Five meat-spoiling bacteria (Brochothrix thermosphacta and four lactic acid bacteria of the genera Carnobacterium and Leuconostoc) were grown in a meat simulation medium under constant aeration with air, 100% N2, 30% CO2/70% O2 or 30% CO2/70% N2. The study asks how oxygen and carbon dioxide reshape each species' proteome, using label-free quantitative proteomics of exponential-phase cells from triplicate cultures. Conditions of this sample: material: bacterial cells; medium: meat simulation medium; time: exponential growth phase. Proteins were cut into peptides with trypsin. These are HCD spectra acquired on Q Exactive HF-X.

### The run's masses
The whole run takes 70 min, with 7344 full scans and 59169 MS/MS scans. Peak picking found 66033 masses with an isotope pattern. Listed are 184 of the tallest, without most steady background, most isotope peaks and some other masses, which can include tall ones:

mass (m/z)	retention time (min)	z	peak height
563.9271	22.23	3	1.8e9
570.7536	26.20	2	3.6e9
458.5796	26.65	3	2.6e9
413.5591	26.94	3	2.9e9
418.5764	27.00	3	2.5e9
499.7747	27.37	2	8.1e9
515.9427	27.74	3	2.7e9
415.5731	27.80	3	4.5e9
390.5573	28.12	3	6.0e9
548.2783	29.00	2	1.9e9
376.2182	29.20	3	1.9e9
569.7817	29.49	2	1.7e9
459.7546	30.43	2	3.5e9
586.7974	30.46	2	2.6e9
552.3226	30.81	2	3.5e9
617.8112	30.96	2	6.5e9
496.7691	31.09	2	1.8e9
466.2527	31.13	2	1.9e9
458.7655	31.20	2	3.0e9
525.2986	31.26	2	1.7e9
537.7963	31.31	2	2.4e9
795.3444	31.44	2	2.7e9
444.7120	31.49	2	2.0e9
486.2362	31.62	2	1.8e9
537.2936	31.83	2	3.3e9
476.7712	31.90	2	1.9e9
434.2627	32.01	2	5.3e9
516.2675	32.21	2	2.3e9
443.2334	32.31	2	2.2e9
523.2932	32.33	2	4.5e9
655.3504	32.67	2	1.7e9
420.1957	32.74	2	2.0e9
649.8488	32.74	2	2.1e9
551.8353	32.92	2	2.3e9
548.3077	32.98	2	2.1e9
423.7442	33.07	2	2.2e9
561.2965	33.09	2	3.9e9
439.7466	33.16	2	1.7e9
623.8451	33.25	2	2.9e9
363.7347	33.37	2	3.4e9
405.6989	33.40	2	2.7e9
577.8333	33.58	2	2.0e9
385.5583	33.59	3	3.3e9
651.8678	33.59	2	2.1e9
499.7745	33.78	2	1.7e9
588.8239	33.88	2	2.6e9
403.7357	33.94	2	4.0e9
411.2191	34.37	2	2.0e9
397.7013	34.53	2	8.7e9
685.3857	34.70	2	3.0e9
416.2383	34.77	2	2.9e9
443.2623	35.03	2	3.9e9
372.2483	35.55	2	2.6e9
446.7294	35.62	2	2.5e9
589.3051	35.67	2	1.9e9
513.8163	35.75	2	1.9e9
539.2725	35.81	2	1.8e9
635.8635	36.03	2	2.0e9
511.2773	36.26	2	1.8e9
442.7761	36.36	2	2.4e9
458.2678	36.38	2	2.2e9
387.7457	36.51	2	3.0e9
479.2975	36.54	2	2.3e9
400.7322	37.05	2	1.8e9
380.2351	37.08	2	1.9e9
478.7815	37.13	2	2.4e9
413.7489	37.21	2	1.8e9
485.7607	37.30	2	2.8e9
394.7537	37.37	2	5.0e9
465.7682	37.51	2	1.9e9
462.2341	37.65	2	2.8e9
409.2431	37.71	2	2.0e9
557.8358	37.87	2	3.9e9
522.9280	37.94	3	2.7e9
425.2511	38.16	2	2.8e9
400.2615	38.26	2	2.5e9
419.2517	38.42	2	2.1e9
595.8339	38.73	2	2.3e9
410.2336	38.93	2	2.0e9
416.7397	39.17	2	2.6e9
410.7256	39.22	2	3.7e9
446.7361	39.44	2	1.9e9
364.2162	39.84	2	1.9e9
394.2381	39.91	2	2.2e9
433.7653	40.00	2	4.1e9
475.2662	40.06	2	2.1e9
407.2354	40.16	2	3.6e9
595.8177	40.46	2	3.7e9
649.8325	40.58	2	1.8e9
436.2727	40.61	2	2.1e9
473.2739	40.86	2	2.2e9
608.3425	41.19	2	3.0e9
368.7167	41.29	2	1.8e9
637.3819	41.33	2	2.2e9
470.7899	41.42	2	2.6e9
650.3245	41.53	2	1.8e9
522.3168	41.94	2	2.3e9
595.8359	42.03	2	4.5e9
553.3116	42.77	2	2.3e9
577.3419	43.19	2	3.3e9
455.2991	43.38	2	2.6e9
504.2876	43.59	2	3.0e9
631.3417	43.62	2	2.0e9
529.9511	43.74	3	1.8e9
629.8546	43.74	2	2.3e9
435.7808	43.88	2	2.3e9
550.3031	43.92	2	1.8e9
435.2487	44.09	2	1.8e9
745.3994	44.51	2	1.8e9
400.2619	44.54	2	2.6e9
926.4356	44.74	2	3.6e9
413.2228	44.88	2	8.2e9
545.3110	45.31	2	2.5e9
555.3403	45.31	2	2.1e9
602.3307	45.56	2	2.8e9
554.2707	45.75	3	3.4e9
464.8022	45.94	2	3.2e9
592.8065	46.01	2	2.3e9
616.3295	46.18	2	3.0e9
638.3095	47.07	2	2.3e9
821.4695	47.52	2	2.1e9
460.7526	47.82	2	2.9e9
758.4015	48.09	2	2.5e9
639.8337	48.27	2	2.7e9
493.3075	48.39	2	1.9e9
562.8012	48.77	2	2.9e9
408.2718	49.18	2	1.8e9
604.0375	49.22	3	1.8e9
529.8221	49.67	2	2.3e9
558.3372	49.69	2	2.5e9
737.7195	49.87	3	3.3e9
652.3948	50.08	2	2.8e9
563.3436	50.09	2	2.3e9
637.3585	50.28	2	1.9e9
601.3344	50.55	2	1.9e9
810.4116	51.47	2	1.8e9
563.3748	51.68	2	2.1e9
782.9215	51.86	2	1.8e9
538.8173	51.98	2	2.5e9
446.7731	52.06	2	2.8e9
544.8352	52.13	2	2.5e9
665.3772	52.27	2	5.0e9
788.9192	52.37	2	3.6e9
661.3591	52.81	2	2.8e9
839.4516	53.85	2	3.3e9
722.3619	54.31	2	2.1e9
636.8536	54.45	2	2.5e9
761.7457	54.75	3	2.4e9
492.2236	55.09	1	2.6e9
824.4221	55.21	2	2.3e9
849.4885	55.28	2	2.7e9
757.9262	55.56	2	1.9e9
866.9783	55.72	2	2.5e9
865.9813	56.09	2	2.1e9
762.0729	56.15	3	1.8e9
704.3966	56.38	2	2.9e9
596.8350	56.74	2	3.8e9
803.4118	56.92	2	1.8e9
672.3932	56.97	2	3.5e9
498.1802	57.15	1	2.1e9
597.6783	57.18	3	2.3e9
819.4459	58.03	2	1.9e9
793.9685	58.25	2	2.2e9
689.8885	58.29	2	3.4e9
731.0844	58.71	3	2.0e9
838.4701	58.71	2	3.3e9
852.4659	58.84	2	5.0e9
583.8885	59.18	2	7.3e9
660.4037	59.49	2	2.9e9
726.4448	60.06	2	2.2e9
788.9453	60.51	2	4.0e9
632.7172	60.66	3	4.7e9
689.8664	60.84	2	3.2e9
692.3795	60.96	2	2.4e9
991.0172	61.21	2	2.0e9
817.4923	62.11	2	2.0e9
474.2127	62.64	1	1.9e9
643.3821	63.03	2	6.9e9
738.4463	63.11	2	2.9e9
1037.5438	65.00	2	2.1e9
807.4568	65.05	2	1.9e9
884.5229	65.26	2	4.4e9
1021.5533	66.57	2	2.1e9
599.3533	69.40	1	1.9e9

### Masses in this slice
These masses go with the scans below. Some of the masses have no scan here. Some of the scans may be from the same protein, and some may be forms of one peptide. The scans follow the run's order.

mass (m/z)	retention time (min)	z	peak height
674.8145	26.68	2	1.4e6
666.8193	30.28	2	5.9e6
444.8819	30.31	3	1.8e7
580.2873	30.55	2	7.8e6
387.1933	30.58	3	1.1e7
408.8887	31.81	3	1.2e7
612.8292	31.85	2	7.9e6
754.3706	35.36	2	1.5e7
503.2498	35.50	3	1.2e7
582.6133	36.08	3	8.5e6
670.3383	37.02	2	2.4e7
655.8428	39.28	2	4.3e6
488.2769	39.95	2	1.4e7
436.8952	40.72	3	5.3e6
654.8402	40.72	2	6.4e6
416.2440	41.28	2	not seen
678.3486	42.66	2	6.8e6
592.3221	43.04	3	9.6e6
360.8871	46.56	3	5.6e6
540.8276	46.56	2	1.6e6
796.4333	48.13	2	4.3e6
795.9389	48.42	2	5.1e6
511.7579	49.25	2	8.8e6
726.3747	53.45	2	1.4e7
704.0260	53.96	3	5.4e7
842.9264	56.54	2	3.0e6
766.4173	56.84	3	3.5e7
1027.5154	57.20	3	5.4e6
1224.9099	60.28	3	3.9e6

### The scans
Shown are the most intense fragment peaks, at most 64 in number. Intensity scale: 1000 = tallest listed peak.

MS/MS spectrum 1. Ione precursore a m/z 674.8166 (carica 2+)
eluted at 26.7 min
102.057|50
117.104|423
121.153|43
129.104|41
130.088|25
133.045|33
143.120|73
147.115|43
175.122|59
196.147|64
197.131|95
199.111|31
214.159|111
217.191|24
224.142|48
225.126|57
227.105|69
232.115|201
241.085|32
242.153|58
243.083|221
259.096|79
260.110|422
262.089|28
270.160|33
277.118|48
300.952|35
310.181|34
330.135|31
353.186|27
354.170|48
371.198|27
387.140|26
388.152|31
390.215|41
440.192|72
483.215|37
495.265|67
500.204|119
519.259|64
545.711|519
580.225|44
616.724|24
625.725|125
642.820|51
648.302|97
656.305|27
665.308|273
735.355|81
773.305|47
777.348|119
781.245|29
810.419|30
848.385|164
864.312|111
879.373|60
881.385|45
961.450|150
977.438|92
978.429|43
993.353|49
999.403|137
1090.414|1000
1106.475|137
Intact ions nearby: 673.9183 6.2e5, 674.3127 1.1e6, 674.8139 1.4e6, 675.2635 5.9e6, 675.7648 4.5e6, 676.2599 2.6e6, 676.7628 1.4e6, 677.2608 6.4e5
Candidate peptides:
* NM[Oxidation]AGEQHYNLR	60%
* none of these	40%
Source protein: DUF2479 domain-containing protein (CNY62_01455, A0A1D2L706), if the peptide is right
Fragment assignments: {"y1": 175.122, "b2": 262.089}

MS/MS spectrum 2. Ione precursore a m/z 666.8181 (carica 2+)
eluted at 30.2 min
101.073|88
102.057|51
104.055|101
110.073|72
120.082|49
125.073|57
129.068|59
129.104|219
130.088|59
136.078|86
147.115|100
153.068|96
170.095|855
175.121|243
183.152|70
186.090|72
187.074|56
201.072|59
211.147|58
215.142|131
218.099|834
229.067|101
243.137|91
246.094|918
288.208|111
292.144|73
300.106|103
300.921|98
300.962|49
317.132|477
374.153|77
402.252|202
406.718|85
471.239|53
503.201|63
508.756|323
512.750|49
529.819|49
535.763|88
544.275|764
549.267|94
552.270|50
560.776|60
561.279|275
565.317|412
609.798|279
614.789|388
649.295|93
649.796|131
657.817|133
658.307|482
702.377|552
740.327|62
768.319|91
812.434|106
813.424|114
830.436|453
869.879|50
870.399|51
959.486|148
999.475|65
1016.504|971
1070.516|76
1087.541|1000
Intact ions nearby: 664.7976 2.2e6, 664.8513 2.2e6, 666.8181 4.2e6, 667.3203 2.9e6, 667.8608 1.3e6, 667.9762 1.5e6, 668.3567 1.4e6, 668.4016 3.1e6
Candidate peptides:
* NMAGEQHYNLR	99%
Source protein: DUF2479 domain-containing protein (CNY62_01455, A0A1D2L706)
Fragment assignments: {"y1": 175.121, "y2": 288.208, "y3": 402.252, "y4": 565.317, "y5": 702.377, "y6": 830.436, "y7": 959.486, "y8": 1016.504, "y8++": 508.756, "y9": 1087.541, "y9++": 544.275, "y10++": 609.798, "b2": 246.094, "b3": 317.132, "b4": 374.153, "b5": 503.201, "b7": 768.319, "y7-H2O++": 471.239, "y8-NH3": 999.475, "y9-NH3": 1070.516, "y9-NH3++": 535.763, "b2-NH3": 229.067, "b3-NH3": 300.106, "a2": 218.099, "a7": 740.327, "prec-H2O++": 657.817, "prec-NH3++": 658.307, "AG internal": 129.068, "GE internal": 187.074, "imm(Q)": 101.073, "imm(E)": 102.057, "imm(M)": 104.055, "imm(H)": 110.073, "imm(Y)": 136.078}

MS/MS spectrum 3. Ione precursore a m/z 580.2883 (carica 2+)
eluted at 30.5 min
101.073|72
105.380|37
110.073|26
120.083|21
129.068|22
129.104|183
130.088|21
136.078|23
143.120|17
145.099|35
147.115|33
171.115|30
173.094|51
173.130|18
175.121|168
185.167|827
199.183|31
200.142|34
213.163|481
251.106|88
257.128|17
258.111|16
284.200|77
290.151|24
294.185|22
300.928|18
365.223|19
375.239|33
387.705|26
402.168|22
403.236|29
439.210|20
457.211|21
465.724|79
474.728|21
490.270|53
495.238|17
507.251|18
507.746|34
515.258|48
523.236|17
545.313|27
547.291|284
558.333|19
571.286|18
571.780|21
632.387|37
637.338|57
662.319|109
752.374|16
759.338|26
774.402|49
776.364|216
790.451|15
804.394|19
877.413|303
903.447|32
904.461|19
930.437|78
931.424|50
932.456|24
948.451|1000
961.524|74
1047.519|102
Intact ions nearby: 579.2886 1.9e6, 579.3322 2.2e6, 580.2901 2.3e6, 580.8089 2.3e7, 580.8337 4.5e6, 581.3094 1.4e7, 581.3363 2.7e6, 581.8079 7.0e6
Candidate peptides:
* GAQEHFDSIR	90%
Source protein: DUF2479 domain-containing protein (CNY62_01455, A0A1D2L706)
Fragment assignments: {"y1": 175.121, "y3": 375.239, "y4": 490.270, "y5": 637.338, "y6": 774.402, "y6++": 387.705, "y7": 903.447, "b2": 129.068, "b3": 257.128, "b5": 523.236, "y8-H2O++": 507.251, "y8-NH3++": 507.746, "a2": 101.073, "a5": 495.238, "prec-H2O++": 571.286, "prec-NH3++": 571.780, "imm(H)": 110.073, "imm(F)": 120.083}
Likely interfering peptide: IVATNDGSLDR/2 at m/z 580.81, with b2 213.163, b3 284.200, y2 290.151, y3 403.236, y5 547.291, y6 662.319, y7 776.364, y8 877.413, y9 948.451, y10 1047.519

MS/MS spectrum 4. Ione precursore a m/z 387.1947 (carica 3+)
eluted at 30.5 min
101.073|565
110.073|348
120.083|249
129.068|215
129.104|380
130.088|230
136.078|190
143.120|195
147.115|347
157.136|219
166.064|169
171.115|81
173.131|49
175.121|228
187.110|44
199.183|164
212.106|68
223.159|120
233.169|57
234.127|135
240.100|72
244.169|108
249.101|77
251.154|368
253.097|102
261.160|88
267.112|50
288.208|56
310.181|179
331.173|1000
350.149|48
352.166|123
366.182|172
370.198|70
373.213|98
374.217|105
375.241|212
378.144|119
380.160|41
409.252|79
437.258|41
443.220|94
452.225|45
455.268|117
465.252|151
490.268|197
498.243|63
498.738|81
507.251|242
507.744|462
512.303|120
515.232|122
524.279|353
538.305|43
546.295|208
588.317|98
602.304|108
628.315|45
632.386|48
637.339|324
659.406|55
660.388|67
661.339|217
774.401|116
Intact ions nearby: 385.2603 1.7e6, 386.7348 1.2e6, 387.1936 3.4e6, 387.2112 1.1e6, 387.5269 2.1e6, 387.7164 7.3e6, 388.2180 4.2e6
The same neutral mass as scan 3, in a different charge state and at about the same time. Recurring here: scan 3's b2, y1, y3, y4, y5 and y6.
Candidate peptides:
* GAQEHFDSIR	99%
Source protein: DUF2479 domain-containing protein (CNY62_01455, A0A1D2L706)
Fragment assignments: {"y1": 175.121, "y2": 288.208, "y3": 375.241, "y4": 490.268, "y5": 637.339, "y6": 774.401, "y7++": 452.225, "b2": 129.068, "y7-H2O++": 443.220, "y8-H2O++": 507.251, "y8-NH3++": 507.744, "b3-NH3": 240.100, "a2": 101.073, "imm(H)": 110.073, "imm(F)": 120.083}

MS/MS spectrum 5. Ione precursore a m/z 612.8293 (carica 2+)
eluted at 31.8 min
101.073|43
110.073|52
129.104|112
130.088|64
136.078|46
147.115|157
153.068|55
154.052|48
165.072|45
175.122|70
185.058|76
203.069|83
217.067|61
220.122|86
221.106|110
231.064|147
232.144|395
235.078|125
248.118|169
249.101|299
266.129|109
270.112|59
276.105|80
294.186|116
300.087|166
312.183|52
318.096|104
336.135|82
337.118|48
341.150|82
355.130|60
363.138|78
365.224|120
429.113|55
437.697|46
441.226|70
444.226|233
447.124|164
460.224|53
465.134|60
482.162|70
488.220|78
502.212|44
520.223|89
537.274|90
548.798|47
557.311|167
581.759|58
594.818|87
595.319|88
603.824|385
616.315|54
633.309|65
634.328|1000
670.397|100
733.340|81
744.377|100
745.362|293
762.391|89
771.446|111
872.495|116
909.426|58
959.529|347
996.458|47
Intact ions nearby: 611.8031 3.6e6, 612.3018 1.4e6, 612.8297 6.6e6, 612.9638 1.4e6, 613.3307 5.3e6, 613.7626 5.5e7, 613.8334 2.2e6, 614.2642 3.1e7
Candidate peptides:
* QHSTTILPDGR	99%
Source protein: DNA mismatch repair protein MutH (CNY62_00600, A0A291KD57)
Fragment assignments: {"y1": 175.122, "y2": 232.144, "y4": 444.226, "y5": 557.311, "y6": 670.397, "y7": 771.446, "y8": 872.495, "y9": 959.529, "y10++": 548.798, "b2": 266.129, "b2-H2O": 248.118, "b2-NH3": 249.101, "b3-NH3": 336.135, "a1": 101.073, "prec-H2O++": 603.824, "PDG internal": 270.112, "imm(H)": 110.073}
Likely interfering peptide: DDSM[Oxidation]QPGDAFK/2 at m/z 613.76, with y1 147.115, b2 231.064, y2 294.186, b3 318.096, y3 365.224, b4 465.134, y5 537.274, y6 634.328, y7 762.391, y8 909.426, y9 996.458

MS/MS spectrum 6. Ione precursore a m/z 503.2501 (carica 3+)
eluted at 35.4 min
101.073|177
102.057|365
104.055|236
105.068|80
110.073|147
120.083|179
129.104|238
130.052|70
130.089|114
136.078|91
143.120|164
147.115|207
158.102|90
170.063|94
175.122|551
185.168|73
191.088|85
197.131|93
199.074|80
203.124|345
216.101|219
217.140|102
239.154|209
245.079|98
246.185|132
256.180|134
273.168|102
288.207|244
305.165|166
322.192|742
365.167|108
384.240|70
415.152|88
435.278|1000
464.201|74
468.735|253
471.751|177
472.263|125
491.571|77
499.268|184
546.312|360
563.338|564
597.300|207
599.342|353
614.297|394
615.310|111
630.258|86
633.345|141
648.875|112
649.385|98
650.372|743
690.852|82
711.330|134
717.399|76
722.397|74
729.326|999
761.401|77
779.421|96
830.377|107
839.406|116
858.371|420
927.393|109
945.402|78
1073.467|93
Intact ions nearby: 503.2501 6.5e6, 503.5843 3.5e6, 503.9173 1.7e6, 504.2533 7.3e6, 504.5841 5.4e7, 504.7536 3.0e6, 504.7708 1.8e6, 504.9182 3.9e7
Candidate peptides:
* VRQDDDESQIFR	99%
Source protein: DUF2479 domain-containing protein (CNY62_01455, A0A1D2L706)
Fragment assignments: {"y1": 175.122, "y2": 322.192, "y3": 435.278, "y4": 563.338, "y5": 650.372, "y6": 779.421, "b2": 256.180, "b3": 384.240, "b4": 499.268, "b5": 614.297, "b6": 729.326, "b6++": 365.167, "b7": 858.371, "b8": 945.402, "b9": 1073.467, "y2-NH3": 305.165, "y4-NH3": 546.312, "y5-NH3": 633.345, "y6-H2O": 761.401, "b2-NH3": 239.154, "b8-H2O": 927.393, "b8-H2O++": 464.201, "a7": 830.377, "SQ internal": 216.101, "DE internal": 245.079, "imm(Q)": 101.073, "imm(E)": 102.057, "imm(F)": 120.083}

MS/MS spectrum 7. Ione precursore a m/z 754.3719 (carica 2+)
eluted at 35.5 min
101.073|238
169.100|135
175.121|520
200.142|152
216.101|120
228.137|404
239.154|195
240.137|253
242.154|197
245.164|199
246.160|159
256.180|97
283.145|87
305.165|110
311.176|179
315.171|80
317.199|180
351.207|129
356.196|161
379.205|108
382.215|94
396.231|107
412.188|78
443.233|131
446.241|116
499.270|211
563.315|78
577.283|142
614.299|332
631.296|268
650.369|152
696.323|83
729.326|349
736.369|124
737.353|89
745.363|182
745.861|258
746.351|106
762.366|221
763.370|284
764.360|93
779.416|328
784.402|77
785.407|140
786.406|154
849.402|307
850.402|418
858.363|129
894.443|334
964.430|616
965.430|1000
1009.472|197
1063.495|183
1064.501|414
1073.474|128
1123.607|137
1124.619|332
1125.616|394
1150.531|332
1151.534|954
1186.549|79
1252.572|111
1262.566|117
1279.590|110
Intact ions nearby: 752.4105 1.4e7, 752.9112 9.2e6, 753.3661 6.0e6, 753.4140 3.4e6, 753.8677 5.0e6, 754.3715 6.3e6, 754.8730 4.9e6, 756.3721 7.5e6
Same neutral mass as scan 6, in a different charge state and at about the same time. Shared peaks include scan 6's b2, b4, b5, b6, b7, y1, y5 and y6.
Candidate peptides:
* VRQDDDESQIFR	99%
Source protein: DUF2479 domain-containing protein (CNY62_01455, A0A1D2L706)
Fragment assignments: {"y1": 175.121, "y5": 650.369, "y6": 779.416, "y7": 894.443, "y8": 1009.472, "y10": 1252.572, "b2": 256.180, "b4": 499.270, "b5": 614.299, "b6": 729.326, "b7": 858.363, "b10": 1186.549, "y2-NH3": 305.165, "y11-NH3++": 696.323, "b2-NH3": 239.154, "prec-H2O++": 745.363, "prec-NH3++": 745.861, "imm(Q)": 101.073}

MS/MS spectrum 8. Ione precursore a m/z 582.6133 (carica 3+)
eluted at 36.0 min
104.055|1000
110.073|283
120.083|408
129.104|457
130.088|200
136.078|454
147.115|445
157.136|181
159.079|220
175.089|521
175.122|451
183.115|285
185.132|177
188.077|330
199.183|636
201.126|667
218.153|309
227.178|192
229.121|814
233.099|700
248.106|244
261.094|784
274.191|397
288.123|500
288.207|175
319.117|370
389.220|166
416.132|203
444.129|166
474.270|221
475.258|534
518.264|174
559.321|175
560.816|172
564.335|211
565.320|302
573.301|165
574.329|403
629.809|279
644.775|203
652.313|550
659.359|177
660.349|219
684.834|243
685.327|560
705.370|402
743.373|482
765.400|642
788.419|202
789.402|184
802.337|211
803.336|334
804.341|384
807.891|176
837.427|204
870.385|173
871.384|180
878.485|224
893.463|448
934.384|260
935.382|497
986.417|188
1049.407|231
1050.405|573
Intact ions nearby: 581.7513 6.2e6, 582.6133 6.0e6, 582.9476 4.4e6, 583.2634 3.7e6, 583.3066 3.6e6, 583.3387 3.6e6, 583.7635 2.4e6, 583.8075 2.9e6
Candidate peptides:
* MEVQNGGHGTNFGIER	90%
Source protein: DUF2479 domain-containing protein (CNY62_01455, A0A1D2L706)
Fragment assignments: {"y1": 175.122, "y4": 474.270, "y8": 893.463, "y12++": 629.809, "y14++": 743.373, "y15++": 807.891, "b2": 261.094, "y13-H2O++": 684.834, "y13-NH3++": 685.327, "a2": 233.099, "imm(M)": 104.055, "imm(H)": 110.073, "imm(F)": 120.083}

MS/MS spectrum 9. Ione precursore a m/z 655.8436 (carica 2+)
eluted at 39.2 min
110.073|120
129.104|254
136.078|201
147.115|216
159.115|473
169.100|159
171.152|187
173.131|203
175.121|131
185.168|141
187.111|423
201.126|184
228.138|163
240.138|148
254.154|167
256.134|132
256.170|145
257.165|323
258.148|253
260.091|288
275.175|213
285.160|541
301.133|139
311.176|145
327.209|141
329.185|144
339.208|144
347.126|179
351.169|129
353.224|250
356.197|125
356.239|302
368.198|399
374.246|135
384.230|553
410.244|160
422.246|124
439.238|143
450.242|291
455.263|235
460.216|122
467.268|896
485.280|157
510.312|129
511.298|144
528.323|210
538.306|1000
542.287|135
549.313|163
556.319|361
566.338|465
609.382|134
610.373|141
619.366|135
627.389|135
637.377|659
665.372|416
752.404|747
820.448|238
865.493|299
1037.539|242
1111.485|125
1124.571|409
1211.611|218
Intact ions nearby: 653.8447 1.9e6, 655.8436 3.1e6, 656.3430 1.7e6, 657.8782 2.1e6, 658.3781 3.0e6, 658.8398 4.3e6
Candidate peptides:
* VSSGDLSGSFVQK	99%
Source protein: DUF2479 domain-containing protein (CNY62_01455, A0A1D2L706)
Fragment assignments: {"y1": 147.115, "y2": 275.175, "y3": 374.246, "y6": 665.372, "y7": 752.404, "y8": 865.493, "y10": 1037.539, "y11": 1124.571, "y12": 1211.611, "b2": 187.111, "y1-H2O": 129.104, "y2-H2O": 257.165, "y2-NH3": 258.148, "y7-NH3++": 368.198, "b2-H2O": 169.100, "b3-H2O": 256.134, "a2": 159.115, "SGD internal": 260.091, "SSGD internal": 347.126}

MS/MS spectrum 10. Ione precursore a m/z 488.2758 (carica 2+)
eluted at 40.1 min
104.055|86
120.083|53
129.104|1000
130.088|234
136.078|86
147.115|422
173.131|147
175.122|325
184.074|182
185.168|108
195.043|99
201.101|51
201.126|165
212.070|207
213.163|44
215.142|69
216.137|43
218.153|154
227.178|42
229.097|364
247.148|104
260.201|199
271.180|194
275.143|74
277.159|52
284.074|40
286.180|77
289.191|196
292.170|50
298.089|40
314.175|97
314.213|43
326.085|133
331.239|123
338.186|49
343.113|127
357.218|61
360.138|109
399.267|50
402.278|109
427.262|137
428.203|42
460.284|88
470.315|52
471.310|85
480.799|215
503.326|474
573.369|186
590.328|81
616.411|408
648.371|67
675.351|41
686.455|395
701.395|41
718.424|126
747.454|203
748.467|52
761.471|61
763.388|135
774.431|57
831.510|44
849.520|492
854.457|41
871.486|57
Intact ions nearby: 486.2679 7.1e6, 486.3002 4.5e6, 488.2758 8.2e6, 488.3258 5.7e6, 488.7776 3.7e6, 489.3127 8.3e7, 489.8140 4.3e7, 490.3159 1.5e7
Candidate peptides:
* NNMITLAAK	99%
Source protein: DNA mismatch repair protein MutH (CNY62_00600, A0A291KD57)
Fragment assignments: {"y1": 147.115, "y2": 218.153, "y3": 289.191, "y4": 402.278, "y5": 503.326, "y6": 616.411, "y7": 747.454, "b2": 229.097, "b3": 360.138, "y1-H2O": 129.104, "y1-NH3": 130.088, "y2-NH3": 201.126, "y3-H2O": 271.180, "b2-NH3": 212.070, "b3-NH3": 343.113, "a2": 201.101, "TLA internal": 286.180, "TLAA internal": 357.218, "ITLA internal": 399.267, "imm(M)": 104.055}

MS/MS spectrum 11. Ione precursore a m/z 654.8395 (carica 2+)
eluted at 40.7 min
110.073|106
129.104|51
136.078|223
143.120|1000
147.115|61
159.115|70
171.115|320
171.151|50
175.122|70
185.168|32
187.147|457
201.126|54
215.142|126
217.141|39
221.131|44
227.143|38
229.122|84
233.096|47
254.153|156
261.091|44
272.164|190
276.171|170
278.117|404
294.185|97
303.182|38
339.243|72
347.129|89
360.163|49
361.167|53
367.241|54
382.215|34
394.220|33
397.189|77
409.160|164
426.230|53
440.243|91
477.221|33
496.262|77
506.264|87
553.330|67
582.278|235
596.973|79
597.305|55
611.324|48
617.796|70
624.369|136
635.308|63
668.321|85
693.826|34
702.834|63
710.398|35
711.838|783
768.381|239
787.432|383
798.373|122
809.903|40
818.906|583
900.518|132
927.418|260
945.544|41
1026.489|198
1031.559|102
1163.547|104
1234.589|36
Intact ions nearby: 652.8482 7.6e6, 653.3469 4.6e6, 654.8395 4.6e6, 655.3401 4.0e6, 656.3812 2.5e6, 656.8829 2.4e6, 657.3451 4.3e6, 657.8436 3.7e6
Candidate peptides:
* YNMIYAIHQR	99%
Source protein: DUF2479 domain-containing protein (CNY62_01455, A0A1D2L706)
Fragment assignments: {"y1": 175.122, "y2": 303.182, "y3": 440.243, "y4": 553.330, "y5": 624.369, "y6": 787.432, "y6++": 394.220, "y7": 900.518, "y8": 1031.559, "b2": 278.117, "b3": 409.160, "b2-NH3": 261.091, "imm(H)": 110.073, "imm(Y)": 136.078}

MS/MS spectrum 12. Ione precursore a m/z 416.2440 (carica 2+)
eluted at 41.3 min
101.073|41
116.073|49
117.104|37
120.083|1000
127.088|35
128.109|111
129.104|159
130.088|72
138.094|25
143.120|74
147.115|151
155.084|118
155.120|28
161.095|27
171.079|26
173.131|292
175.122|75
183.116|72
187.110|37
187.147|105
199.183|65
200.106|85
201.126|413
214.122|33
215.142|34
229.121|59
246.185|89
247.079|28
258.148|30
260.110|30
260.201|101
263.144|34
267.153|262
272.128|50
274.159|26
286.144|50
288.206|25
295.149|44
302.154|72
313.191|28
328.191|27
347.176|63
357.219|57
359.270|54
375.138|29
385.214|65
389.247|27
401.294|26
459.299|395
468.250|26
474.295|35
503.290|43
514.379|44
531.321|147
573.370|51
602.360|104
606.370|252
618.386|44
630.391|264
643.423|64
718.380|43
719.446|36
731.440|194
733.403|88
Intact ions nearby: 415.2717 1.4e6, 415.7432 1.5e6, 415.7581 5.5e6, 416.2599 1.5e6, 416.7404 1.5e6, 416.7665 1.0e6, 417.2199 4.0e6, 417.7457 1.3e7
Candidate peptides:
* DLVNLEK via the M+1 peak	65%
* none of these	35%
Source protein: DNA mismatch repair protein MutH (CNY62_00600, A0A291KD57), if the peptide is right
Fragment assignments: {"y1": 147.115, "y3": 389.247, "y4": 503.290, "y5": 602.360, "b2": 229.121, "b3": 328.191, "y1-H2O": 129.104, "y1-NH3": 130.088, "y2-H2O": 258.148, "a2": 201.126}

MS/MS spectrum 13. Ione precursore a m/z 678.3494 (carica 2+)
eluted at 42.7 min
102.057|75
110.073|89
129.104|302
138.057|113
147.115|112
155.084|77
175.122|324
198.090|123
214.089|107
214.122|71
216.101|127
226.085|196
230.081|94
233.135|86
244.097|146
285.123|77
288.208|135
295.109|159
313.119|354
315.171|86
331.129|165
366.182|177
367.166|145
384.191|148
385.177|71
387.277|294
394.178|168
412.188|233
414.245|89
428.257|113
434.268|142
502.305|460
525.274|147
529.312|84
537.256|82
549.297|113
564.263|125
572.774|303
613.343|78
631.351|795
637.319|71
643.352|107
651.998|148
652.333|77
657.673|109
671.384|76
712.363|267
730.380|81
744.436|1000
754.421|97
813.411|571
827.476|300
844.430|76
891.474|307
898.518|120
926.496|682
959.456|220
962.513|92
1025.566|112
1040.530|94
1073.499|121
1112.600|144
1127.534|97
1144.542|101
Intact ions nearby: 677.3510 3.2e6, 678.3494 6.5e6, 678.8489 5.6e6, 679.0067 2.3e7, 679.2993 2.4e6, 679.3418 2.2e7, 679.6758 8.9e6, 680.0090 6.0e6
Candidate peptides:
* ENSVLTYDSSLK	99%
Source protein: DUF2479 domain-containing protein (CNY62_01455, A0A1D2L706)
Fragment assignments: {"y1": 147.115, "y4": 434.268, "y5": 549.297, "y6": 712.363, "y7": 813.411, "y8": 926.496, "y9": 1025.566, "y10": 1112.600, "b2": 244.097, "b3": 331.129, "y1-H2O": 129.104, "b2-H2O": 226.085, "b3-H2O": 313.119, "b4-H2O": 412.188, "b5-H2O": 525.274, "a1": 102.057, "a2": 216.101}
Likely interfering peptide: KADLNTSNDNAM[Oxidation]LEDVIR/3 at m/z 679.01, with y1 175.122, y2 288.208, b3 315.171, y3 387.277, b4 428.257, y4 502.305, y5 631.351, b6 643.352, b7 730.380, y6 744.436, b8 844.430, y7 891.474, b9 959.456, y8 962.513, b10 1073.499, b11 1144.542

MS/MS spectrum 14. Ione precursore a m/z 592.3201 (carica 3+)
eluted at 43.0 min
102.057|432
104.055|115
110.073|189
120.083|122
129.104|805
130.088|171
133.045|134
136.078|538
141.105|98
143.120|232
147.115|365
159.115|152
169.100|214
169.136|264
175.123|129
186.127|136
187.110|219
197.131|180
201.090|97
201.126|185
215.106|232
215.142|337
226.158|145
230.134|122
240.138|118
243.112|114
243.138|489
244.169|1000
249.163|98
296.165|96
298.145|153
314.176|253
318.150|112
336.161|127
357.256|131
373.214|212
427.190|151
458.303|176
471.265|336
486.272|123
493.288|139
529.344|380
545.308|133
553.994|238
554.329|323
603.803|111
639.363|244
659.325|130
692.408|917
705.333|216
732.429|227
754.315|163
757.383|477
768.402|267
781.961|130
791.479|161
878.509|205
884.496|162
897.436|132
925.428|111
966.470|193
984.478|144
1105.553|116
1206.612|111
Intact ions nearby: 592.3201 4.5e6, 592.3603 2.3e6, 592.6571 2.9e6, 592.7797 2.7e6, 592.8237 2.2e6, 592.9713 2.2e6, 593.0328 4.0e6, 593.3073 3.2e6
Candidate peptides:
* GKVDAPAEESVYATLPK	99%
Source protein: DUF2479 domain-containing protein (CNY62_01455, A0A1D2L706)
Fragment assignments: {"y1": 147.115, "y2": 244.169, "y3": 357.256, "y4": 458.303, "y5": 529.344, "y6": 692.408, "y7": 791.479, "y8": 878.509, "b2": 186.127, "b5": 471.265, "b7": 639.363, "b8": 768.402, "b9": 897.436, "b10": 984.478, "b13++": 659.325, "y1-H2O": 129.104, "y1-NH3": 130.088, "y2-H2O": 226.158, "b2-NH3": 169.100, "b10-H2O": 966.470, "b15-H2O++": 757.383, "SV-CO internal": 159.115, "SV internal": 187.110, "TL-H2O internal": 197.131, "AE internal": 201.090, "VD internal": 215.106, "TL internal": 215.142, "APA internal": 240.138, "PAE internal": 298.145, "YAT-H2O internal": 318.150, "YAT internal": 336.161, "PAEE internal": 427.190, "imm(E)": 102.057, "imm(Y)": 136.078}

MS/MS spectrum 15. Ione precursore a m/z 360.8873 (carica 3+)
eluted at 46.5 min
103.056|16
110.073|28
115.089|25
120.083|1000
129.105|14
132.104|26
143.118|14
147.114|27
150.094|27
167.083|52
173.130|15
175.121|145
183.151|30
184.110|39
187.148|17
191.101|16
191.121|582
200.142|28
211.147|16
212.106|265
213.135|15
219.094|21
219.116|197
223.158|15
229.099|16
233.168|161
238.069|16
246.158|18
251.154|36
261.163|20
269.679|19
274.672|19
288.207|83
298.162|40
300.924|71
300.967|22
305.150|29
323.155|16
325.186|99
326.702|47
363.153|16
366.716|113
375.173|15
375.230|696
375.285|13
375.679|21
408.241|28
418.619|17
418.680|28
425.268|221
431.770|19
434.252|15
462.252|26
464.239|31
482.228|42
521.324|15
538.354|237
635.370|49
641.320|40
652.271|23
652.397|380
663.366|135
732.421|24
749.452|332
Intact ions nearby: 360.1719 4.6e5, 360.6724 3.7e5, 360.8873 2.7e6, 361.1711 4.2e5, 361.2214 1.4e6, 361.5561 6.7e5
Candidate peptides:
* AFIPNIHIR	99%
Source protein: DNA mismatch repair protein MutH (CNY62_00600, A0A291KD57)
Fragment assignments: {"y1": 175.121, "y2": 288.207, "y3": 425.268, "y3++": 213.135, "y4": 538.354, "y4++": 269.679, "y5": 652.397, "y5++": 326.702, "y6": 749.452, "y6++": 375.230, "y7++": 431.770, "b2": 219.116, "y3-NH3": 408.241, "y4-NH3": 521.324, "y5-NH3": 635.370, "y6-NH3": 732.421, "y6-NH3++": 366.716, "a2": 191.121, "IP-CO internal": 183.151, "PN-CO internal": 184.110, "IP internal": 211.147, "PN internal": 212.106, "IH-CO internal": 223.158, "FI-CO internal": 233.168, "IH internal": 251.154, "FI internal": 261.163, "PNIH internal": 462.252, "imm(H)": 110.073, "imm(F)": 120.083}

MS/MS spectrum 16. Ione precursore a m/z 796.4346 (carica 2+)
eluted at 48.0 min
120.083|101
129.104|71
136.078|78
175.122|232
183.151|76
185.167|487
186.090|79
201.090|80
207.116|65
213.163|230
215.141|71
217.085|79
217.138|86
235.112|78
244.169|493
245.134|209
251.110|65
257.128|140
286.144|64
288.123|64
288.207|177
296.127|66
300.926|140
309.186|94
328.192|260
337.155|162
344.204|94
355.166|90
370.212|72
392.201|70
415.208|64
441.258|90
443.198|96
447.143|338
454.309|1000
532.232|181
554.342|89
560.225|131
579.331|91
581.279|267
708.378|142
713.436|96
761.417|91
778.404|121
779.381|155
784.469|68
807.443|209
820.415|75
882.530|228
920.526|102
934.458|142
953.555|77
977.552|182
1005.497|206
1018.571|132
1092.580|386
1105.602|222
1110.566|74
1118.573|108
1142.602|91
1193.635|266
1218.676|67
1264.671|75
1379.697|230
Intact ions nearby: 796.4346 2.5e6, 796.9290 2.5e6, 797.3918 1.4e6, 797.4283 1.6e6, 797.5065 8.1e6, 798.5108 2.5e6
Candidate peptides:
* IVDATN[Deamidated]GIVEYQLR	99%
Source protein: DUF2479 domain-containing protein (CNY62_01455, A0A1D2L706)
Fragment assignments: {"y1": 175.122, "y2": 288.207, "y4": 579.331, "y5": 708.378, "y6": 807.443, "y7": 920.526, "y8": 977.552, "y9": 1092.580, "y10": 1193.635, "y11": 1264.671, "y12": 1379.697, "b2": 213.163, "b3": 328.192, "a2": 185.167, "VDA internal": 286.144, "DAT internal": 288.123, "imm(Y)": 136.078}

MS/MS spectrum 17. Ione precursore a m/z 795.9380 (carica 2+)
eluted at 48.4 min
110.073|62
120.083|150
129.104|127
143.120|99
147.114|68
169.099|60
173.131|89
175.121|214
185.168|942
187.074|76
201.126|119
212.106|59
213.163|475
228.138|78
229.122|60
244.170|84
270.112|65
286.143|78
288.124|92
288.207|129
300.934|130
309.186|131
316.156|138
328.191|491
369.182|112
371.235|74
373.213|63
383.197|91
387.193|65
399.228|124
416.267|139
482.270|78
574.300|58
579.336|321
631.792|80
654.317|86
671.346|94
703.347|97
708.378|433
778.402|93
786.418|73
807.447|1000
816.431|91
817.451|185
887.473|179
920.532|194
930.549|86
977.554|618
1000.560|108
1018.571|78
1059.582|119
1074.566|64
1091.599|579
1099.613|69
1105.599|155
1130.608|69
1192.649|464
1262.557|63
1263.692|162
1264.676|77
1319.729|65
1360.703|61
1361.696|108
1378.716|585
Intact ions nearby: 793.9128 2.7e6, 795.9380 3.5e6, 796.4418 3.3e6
Relative to scan 16, the neutral mass is about 0.99 Da lighter. Recurring here: scan 16's b3, y1, y2, y4, y5, y6, y7 and y8. Moved by the same mass: that scan's y9 to 1091.599, y10 to 1192.649, y11 to 1263.692, y12 to 1378.716.
Candidate peptides:
* IVDATNGIVEYQLR	99%
Source protein: DUF2479 domain-containing protein (CNY62_01455, A0A1D2L706)
Fragment assignments: {"y1": 175.121, "y2": 288.207, "y3": 416.267, "y4": 579.336, "y5": 708.378, "y6": 807.447, "y7": 920.532, "y8": 977.554, "y9": 1091.599, "y10": 1192.649, "y11": 1263.692, "y12": 1378.716, "b2": 213.163, "b3": 328.191, "b4": 399.228, "b7": 671.346, "y9-NH3": 1074.566, "y12-H2O": 1360.703, "y12-NH3": 1361.696, "b5-H2O": 482.270, "b7-NH3": 654.317, "a2": 185.168, "DA internal": 187.074, "VE-CO internal": 201.126, "VE internal": 229.122, "DAT-H2O internal": 270.112, "VDA internal": 286.143, "DAT internal": 288.124, "VDAT internal": 387.193}
Likely interfering peptide: LKETTGNNDM[Oxidation]PAVIALELNDGR/3 at m/z 796.41, with b3 371.235, y5 574.300, y6 703.347, y7 816.431, y8 887.473, y9 1000.560

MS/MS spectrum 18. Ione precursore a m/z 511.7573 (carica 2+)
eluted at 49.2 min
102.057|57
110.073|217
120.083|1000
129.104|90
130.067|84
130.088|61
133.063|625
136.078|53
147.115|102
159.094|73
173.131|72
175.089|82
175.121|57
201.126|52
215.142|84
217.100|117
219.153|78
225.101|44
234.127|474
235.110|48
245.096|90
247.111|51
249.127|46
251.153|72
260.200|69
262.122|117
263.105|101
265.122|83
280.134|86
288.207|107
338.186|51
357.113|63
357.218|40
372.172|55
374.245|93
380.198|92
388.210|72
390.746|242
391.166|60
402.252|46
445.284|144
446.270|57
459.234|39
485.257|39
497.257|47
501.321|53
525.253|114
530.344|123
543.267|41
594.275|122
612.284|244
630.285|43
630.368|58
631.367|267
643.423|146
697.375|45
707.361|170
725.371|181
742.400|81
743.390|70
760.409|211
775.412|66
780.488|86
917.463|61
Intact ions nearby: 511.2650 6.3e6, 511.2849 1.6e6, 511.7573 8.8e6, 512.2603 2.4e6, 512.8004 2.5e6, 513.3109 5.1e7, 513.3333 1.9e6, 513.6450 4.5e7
Candidate peptides:
* EYIHSLFN	95%
Source protein: DNA mismatch repair protein MutH (CNY62_00600, A0A291KD57)
Fragment assignments: {"y1": 133.063, "y2": 280.134, "b4": 543.267, "b5": 630.285, "y2-NH3": 263.105, "b4-H2O": 525.253, "b5-H2O": 612.284, "b6-H2O": 725.371, "a1": 102.057, "a2": 265.122, "imm(H)": 110.073, "imm(F)": 120.083, "imm(Y)": 136.078}

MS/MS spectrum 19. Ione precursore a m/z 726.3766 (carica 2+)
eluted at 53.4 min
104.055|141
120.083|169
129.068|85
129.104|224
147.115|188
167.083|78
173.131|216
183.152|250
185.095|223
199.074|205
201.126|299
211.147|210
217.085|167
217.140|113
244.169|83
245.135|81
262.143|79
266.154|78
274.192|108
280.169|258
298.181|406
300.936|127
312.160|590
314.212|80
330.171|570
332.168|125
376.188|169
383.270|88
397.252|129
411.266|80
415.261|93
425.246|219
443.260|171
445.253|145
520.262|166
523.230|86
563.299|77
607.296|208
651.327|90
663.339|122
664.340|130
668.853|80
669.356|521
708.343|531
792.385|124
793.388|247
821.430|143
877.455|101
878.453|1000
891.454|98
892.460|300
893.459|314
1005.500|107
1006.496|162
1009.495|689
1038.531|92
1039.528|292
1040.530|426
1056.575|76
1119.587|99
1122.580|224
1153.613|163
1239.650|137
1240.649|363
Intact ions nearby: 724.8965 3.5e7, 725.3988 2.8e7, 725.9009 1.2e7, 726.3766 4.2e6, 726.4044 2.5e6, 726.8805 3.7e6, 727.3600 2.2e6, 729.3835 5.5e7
Candidate peptides:
* ESLLMGITSGGMQK	99%
Source protein: DUF2479 domain-containing protein (CNY62_01455, A0A1D2L706)
Fragment assignments: {"y1": 147.115, "y5": 520.262, "y6": 607.296, "y7": 708.343, "y8": 821.430, "y9": 878.453, "y10": 1009.495, "y11": 1122.580, "b2": 217.085, "b3": 330.171, "b4": 443.260, "y1-H2O": 129.104, "b2-H2O": 199.074, "b3-H2O": 312.160, "b4-H2O": 425.246, "a4": 415.261, "SLL internal": 314.212, "SLLM internal": 445.253, "imm(M)": 104.055}
Likely interfering peptide: LPSLFVETSVNDK/2 at m/z 724.90, with b2 211.147, y2 262.143, b3 298.181, y3 376.188, b4 411.266, y6 663.339, y7 792.385, y8 891.454, y9 1038.531

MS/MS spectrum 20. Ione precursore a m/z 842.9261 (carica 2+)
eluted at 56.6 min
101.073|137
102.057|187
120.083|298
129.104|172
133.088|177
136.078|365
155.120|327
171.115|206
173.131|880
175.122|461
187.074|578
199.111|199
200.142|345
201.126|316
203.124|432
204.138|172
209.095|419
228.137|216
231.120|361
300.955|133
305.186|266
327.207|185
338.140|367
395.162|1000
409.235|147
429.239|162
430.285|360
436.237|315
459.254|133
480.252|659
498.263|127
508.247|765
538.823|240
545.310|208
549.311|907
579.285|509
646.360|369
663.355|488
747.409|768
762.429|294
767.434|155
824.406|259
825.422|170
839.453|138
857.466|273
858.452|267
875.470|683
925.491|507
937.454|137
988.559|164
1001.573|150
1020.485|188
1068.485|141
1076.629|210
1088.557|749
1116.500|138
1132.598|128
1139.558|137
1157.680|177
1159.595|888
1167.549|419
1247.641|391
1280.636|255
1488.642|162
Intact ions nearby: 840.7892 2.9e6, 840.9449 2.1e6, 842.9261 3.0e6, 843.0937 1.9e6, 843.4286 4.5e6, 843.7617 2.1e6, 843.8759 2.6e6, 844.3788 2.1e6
Candidate peptides:
* EPEGLAYYVNPFTGK	99%
Source protein: DUF2479 domain-containing protein (CNY62_01455, A0A1D2L706)
Fragment assignments: {"y2": 204.138, "y3": 305.186, "y5": 549.311, "y6": 663.355, "y7": 762.429, "y8": 925.491, "y9": 1088.557, "y10": 1159.595, "y1-H2O": 129.104, "b2-H2O": 209.095, "b3-H2O": 338.140, "b4-H2O": 395.162, "b5-H2O": 508.247, "b6-H2O": 579.285, "a1": 102.057, "a2": 199.111, "imm(F)": 120.083, "imm(Y)": 136.078}

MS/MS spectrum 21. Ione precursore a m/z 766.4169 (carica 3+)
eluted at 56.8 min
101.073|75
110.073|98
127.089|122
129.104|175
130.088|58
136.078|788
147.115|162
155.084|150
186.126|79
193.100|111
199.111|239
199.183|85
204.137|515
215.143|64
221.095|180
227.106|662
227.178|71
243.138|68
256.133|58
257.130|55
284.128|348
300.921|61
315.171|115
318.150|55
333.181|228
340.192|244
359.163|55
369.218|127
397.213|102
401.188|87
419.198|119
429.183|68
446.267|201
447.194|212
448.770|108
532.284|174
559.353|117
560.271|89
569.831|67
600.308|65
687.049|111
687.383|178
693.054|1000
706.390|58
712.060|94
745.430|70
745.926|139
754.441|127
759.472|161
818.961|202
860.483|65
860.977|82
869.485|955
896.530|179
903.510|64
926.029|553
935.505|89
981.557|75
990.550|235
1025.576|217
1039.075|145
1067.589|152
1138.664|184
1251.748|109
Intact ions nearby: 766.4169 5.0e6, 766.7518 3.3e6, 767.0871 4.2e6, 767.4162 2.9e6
Candidate peptides:
* YGPEITEQQLLEHSLLLEGK	99%
Source protein: DNA mismatch repair protein MutH (CNY62_00600, A0A291KD57)
Fragment assignments: {"y1": 147.115, "y2": 204.137, "y3": 333.181, "y4": 446.267, "y5": 559.353, "y7": 759.472, "y8": 896.530, "y8++": 448.770, "y9": 1025.576, "y10": 1138.664, "y10++": 569.831, "y11": 1251.748, "y13++": 754.441, "y14++": 818.961, "y15++": 869.485, "y16++": 926.029, "y17++": 990.550, "y18++": 1039.075, "y18+++": 693.054, "y19++": 1067.589, "y19+++": 712.060, "b2": 221.095, "b3": 318.150, "b4": 447.194, "y1-H2O": 129.104, "y1-NH3": 130.088, "y2-H2O": 186.126, "y3-H2O": 315.171, "y13-H2O++": 745.430, "y13-NH3++": 745.926, "y15-H2O++": 860.483, "y15-NH3++": 860.977, "b4-H2O": 429.183, "a2": 193.100, "a4": 419.198, "GP-CO internal": 127.089, "GP internal": 155.084, "PE-CO internal": 199.111, "LL-CO internal": 199.183, "IT internal": 215.143, "PE internal": 227.106, "LL internal": 227.178, "EI internal": 243.138, "QQ internal": 257.130, "GPE internal": 284.128, "PEI internal": 340.192, "TEQ internal": 359.163, "GPEI internal": 397.213, "imm(Q)": 101.073, "imm(H)": 110.073, "imm(Y)": 136.078}

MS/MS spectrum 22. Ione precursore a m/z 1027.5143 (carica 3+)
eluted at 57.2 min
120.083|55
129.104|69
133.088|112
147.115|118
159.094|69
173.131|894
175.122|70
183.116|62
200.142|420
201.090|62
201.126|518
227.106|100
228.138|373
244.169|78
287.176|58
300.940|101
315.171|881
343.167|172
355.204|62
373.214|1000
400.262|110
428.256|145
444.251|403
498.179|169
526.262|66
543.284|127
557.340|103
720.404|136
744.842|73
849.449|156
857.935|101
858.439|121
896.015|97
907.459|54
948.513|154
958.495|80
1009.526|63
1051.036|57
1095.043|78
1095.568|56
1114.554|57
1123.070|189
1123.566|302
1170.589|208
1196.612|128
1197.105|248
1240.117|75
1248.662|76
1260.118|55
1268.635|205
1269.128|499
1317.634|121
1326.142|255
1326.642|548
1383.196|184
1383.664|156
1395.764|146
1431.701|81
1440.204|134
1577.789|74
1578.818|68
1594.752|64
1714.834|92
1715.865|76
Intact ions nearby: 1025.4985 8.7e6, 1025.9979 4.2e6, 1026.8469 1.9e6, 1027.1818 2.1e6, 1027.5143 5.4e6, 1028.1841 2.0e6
Candidate peptides:
* SLNLDGSFGSWTVHNSQSNVVEYLAPEK via the M+2 peak	95%
Source protein: DUF2479 domain-containing protein (CNY62_01455, A0A1D2L706)
Fragment assignments: {"y1": 147.115, "y3": 373.214, "y4": 444.251, "y5": 557.340, "y6": 720.404, "y7": 849.449, "y8": 948.513, "y11": 1248.662, "y14": 1577.789, "y15++": 857.935, "y18++": 1051.036, "y20++": 1123.070, "y22++": 1240.117, "y23++": 1268.635, "y24++": 1326.142, "b2": 201.126, "b3": 315.171, "b4": 428.256, "b5": 543.284, "y1-H2O": 129.104, "y3-H2O": 355.204, "y20-NH3++": 1114.554, "y23-NH3++": 1260.118, "y24-NH3++": 1317.634, "b2-H2O": 183.116, "b5-NH3": 526.262, "a2": 173.131, "a3": 287.176, "a4": 400.262, "LN-CO internal": 200.142, "PE internal": 227.106, "LN internal": 228.138, "NLD internal": 343.167, "imm(F)": 120.083, "imm(W)": 159.094, "y15++ isotope": 858.439, "y20++ isotope": 1123.566, "y23++ isotope": 1269.128, "y24++ isotope": 1326.642}

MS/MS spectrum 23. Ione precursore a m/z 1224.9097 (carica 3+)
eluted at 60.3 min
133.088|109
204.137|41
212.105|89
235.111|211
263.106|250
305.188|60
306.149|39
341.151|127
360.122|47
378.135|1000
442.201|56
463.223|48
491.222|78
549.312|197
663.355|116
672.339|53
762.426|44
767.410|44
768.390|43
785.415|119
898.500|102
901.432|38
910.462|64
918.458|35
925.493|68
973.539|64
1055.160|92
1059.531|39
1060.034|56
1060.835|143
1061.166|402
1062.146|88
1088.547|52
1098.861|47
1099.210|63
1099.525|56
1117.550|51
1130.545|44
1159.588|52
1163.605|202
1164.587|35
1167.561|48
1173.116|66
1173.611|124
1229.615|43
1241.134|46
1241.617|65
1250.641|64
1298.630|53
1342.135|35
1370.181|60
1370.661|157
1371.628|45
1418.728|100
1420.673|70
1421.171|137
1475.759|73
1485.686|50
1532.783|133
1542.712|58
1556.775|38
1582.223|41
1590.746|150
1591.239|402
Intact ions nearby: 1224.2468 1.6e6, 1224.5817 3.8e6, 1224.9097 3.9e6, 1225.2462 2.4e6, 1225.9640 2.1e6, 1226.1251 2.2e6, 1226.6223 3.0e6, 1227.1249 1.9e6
Candidate peptides:
* DFDLPNETGSN[Deamidated]FTDNYREPEGLAYYVNPFTGK via the M+1 peak	45%
* DFDLPNETGSNFTDN[Deamidated]YREPEGLAYYVNPFTGK via the M+1 peak	45%
Source protein: DUF2479 domain-containing protein (CNY62_01455, A0A1D2L706)
Fragment assignments, taking the likeliest candidate: {"y2": 204.137, "y3": 305.188, "y5": 549.312, "y6": 663.355, "y7": 762.426, "y8": 925.493, "y9": 1088.547, "y10": 1159.588, "y18++": 1059.531, "y20++": 1167.561, "y22++": 1298.630, "y23++": 1342.135, "y24++": 1370.661, "y25++": 1421.171, "y26++": 1485.686, "y27++": 1542.712, "y28++": 1591.239, "y29+++": 1098.861, "b2": 263.106, "b3": 378.135, "b4": 491.222, "y28-H2O++": 1582.223, "b3-H2O": 360.122, "a2": 235.111, "a4": 463.223, "PN internal": 212.105, "FTG internal": 306.149, "PNE internal": 341.151, "PNET internal": 442.201, "y18++ isotope": 1060.034}

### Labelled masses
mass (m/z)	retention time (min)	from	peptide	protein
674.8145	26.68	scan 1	NM[Oxidation]AGEQHYNLR (uncertain)	DUF2479 domain-containing protein (A0A1D2L706), if the peptide is right
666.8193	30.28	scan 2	NMAGEQHYNLR	DUF2479 domain-containing protein (A0A1D2L706)
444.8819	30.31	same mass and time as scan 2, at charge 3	NMAGEQHYNLR	DUF2479 domain-containing protein (A0A1D2L706)
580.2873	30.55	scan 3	GAQEHFDSIR	DUF2479 domain-containing protein (A0A1D2L706)
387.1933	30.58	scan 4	GAQEHFDSIR	DUF2479 domain-containing protein (A0A1D2L706)
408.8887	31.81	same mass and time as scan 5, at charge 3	QHSTTILPDGR	DNA mismatch repair protein MutH (A0A291KD57)
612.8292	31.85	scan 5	QHSTTILPDGR	DNA mismatch repair protein MutH (A0A291KD57)
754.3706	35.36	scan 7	VRQDDDESQIFR	DUF2479 domain-containing protein (A0A1D2L706)
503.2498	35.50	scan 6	VRQDDDESQIFR	DUF2479 domain-containing protein (A0A1D2L706)
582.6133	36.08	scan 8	MEVQNGGHGTNFGIER	DUF2479 domain-containing protein (A0A1D2L706)
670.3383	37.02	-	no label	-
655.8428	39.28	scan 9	VSSGDLSGSFVQK	DUF2479 domain-containing protein (A0A1D2L706)
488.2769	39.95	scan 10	NNMITLAAK	DNA mismatch repair protein MutH (A0A291KD57)
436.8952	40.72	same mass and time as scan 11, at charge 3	YNMIYAIHQR	DUF2479 domain-containing protein (A0A1D2L706)
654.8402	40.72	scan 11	YNMIYAIHQR	DUF2479 domain-containing protein (A0A1D2L706)
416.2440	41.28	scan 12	DLVNLEK via the M+1 peak (uncertain)	DNA mismatch repair protein MutH (A0A291KD57), if the peptide is right
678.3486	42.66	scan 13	ENSVLTYDSSLK	DUF2479 domain-containing protein (A0A1D2L706)
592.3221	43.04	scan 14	GKVDAPAEESVYATLPK	DUF2479 domain-containing protein (A0A1D2L706)
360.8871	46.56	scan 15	AFIPNIHIR	DNA mismatch repair protein MutH (A0A291KD57)
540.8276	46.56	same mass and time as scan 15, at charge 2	AFIPNIHIR	DNA mismatch repair protein MutH (A0A291KD57)
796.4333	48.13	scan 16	IVDATN[Deamidated]GIVEYQLR	DUF2479 domain-containing protein (A0A1D2L706)
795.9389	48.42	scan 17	IVDATNGIVEYQLR	DUF2479 domain-containing protein (A0A1D2L706)
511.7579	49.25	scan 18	EYIHSLFN	DNA mismatch repair protein MutH (A0A291KD57)
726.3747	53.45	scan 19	ESLLMGITSGGMQK	DUF2479 domain-containing protein (A0A1D2L706)
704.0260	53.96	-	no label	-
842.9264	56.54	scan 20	EPEGLAYYVNPFTGK	DUF2479 domain-containing protein (A0A1D2L706)
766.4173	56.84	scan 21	YGPEITEQQLLEHSLLLEGK	DNA mismatch repair protein MutH (A0A291KD57)
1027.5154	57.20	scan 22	SLNLDGSFGSWTVHNSQSNVVEYLAPEK via the M+2 peak	DUF2479 domain-containing protein (A0A1D2L706)
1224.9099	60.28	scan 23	DFDLPNETGSN[Deamidated]FTDNYREPEGLAYYVNPFTGK via the M+1 peak (uncertain)	DUF2479 domain-containing protein (A0A1D2L706)

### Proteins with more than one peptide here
- Scans 2, 3, 4, 6, 7, 8, 9, 11, 13, 14, 16, 17, 19, 20, 22 and 23: 13 peptides of DUF2479 domain-containing protein (CNY62_01455, A0A1D2L706). These scans cover residues 22-33, 68-81, 274-289, 316-327, 429-474, 476-495, 557-567, 585-612, 651-663 and 725-741 of its 797 residues. Scan 1 may belong here too.
- Scans 5, 10, 15, 18 and 21: 5 peptides of DNA mismatch repair protein MutH (CNY62_00600, A0A291KD57). These scans cover residues 20-39, 105-113, 440-448, 454-464 and 476-483 of its 483 residues. Scan 12 may belong here too.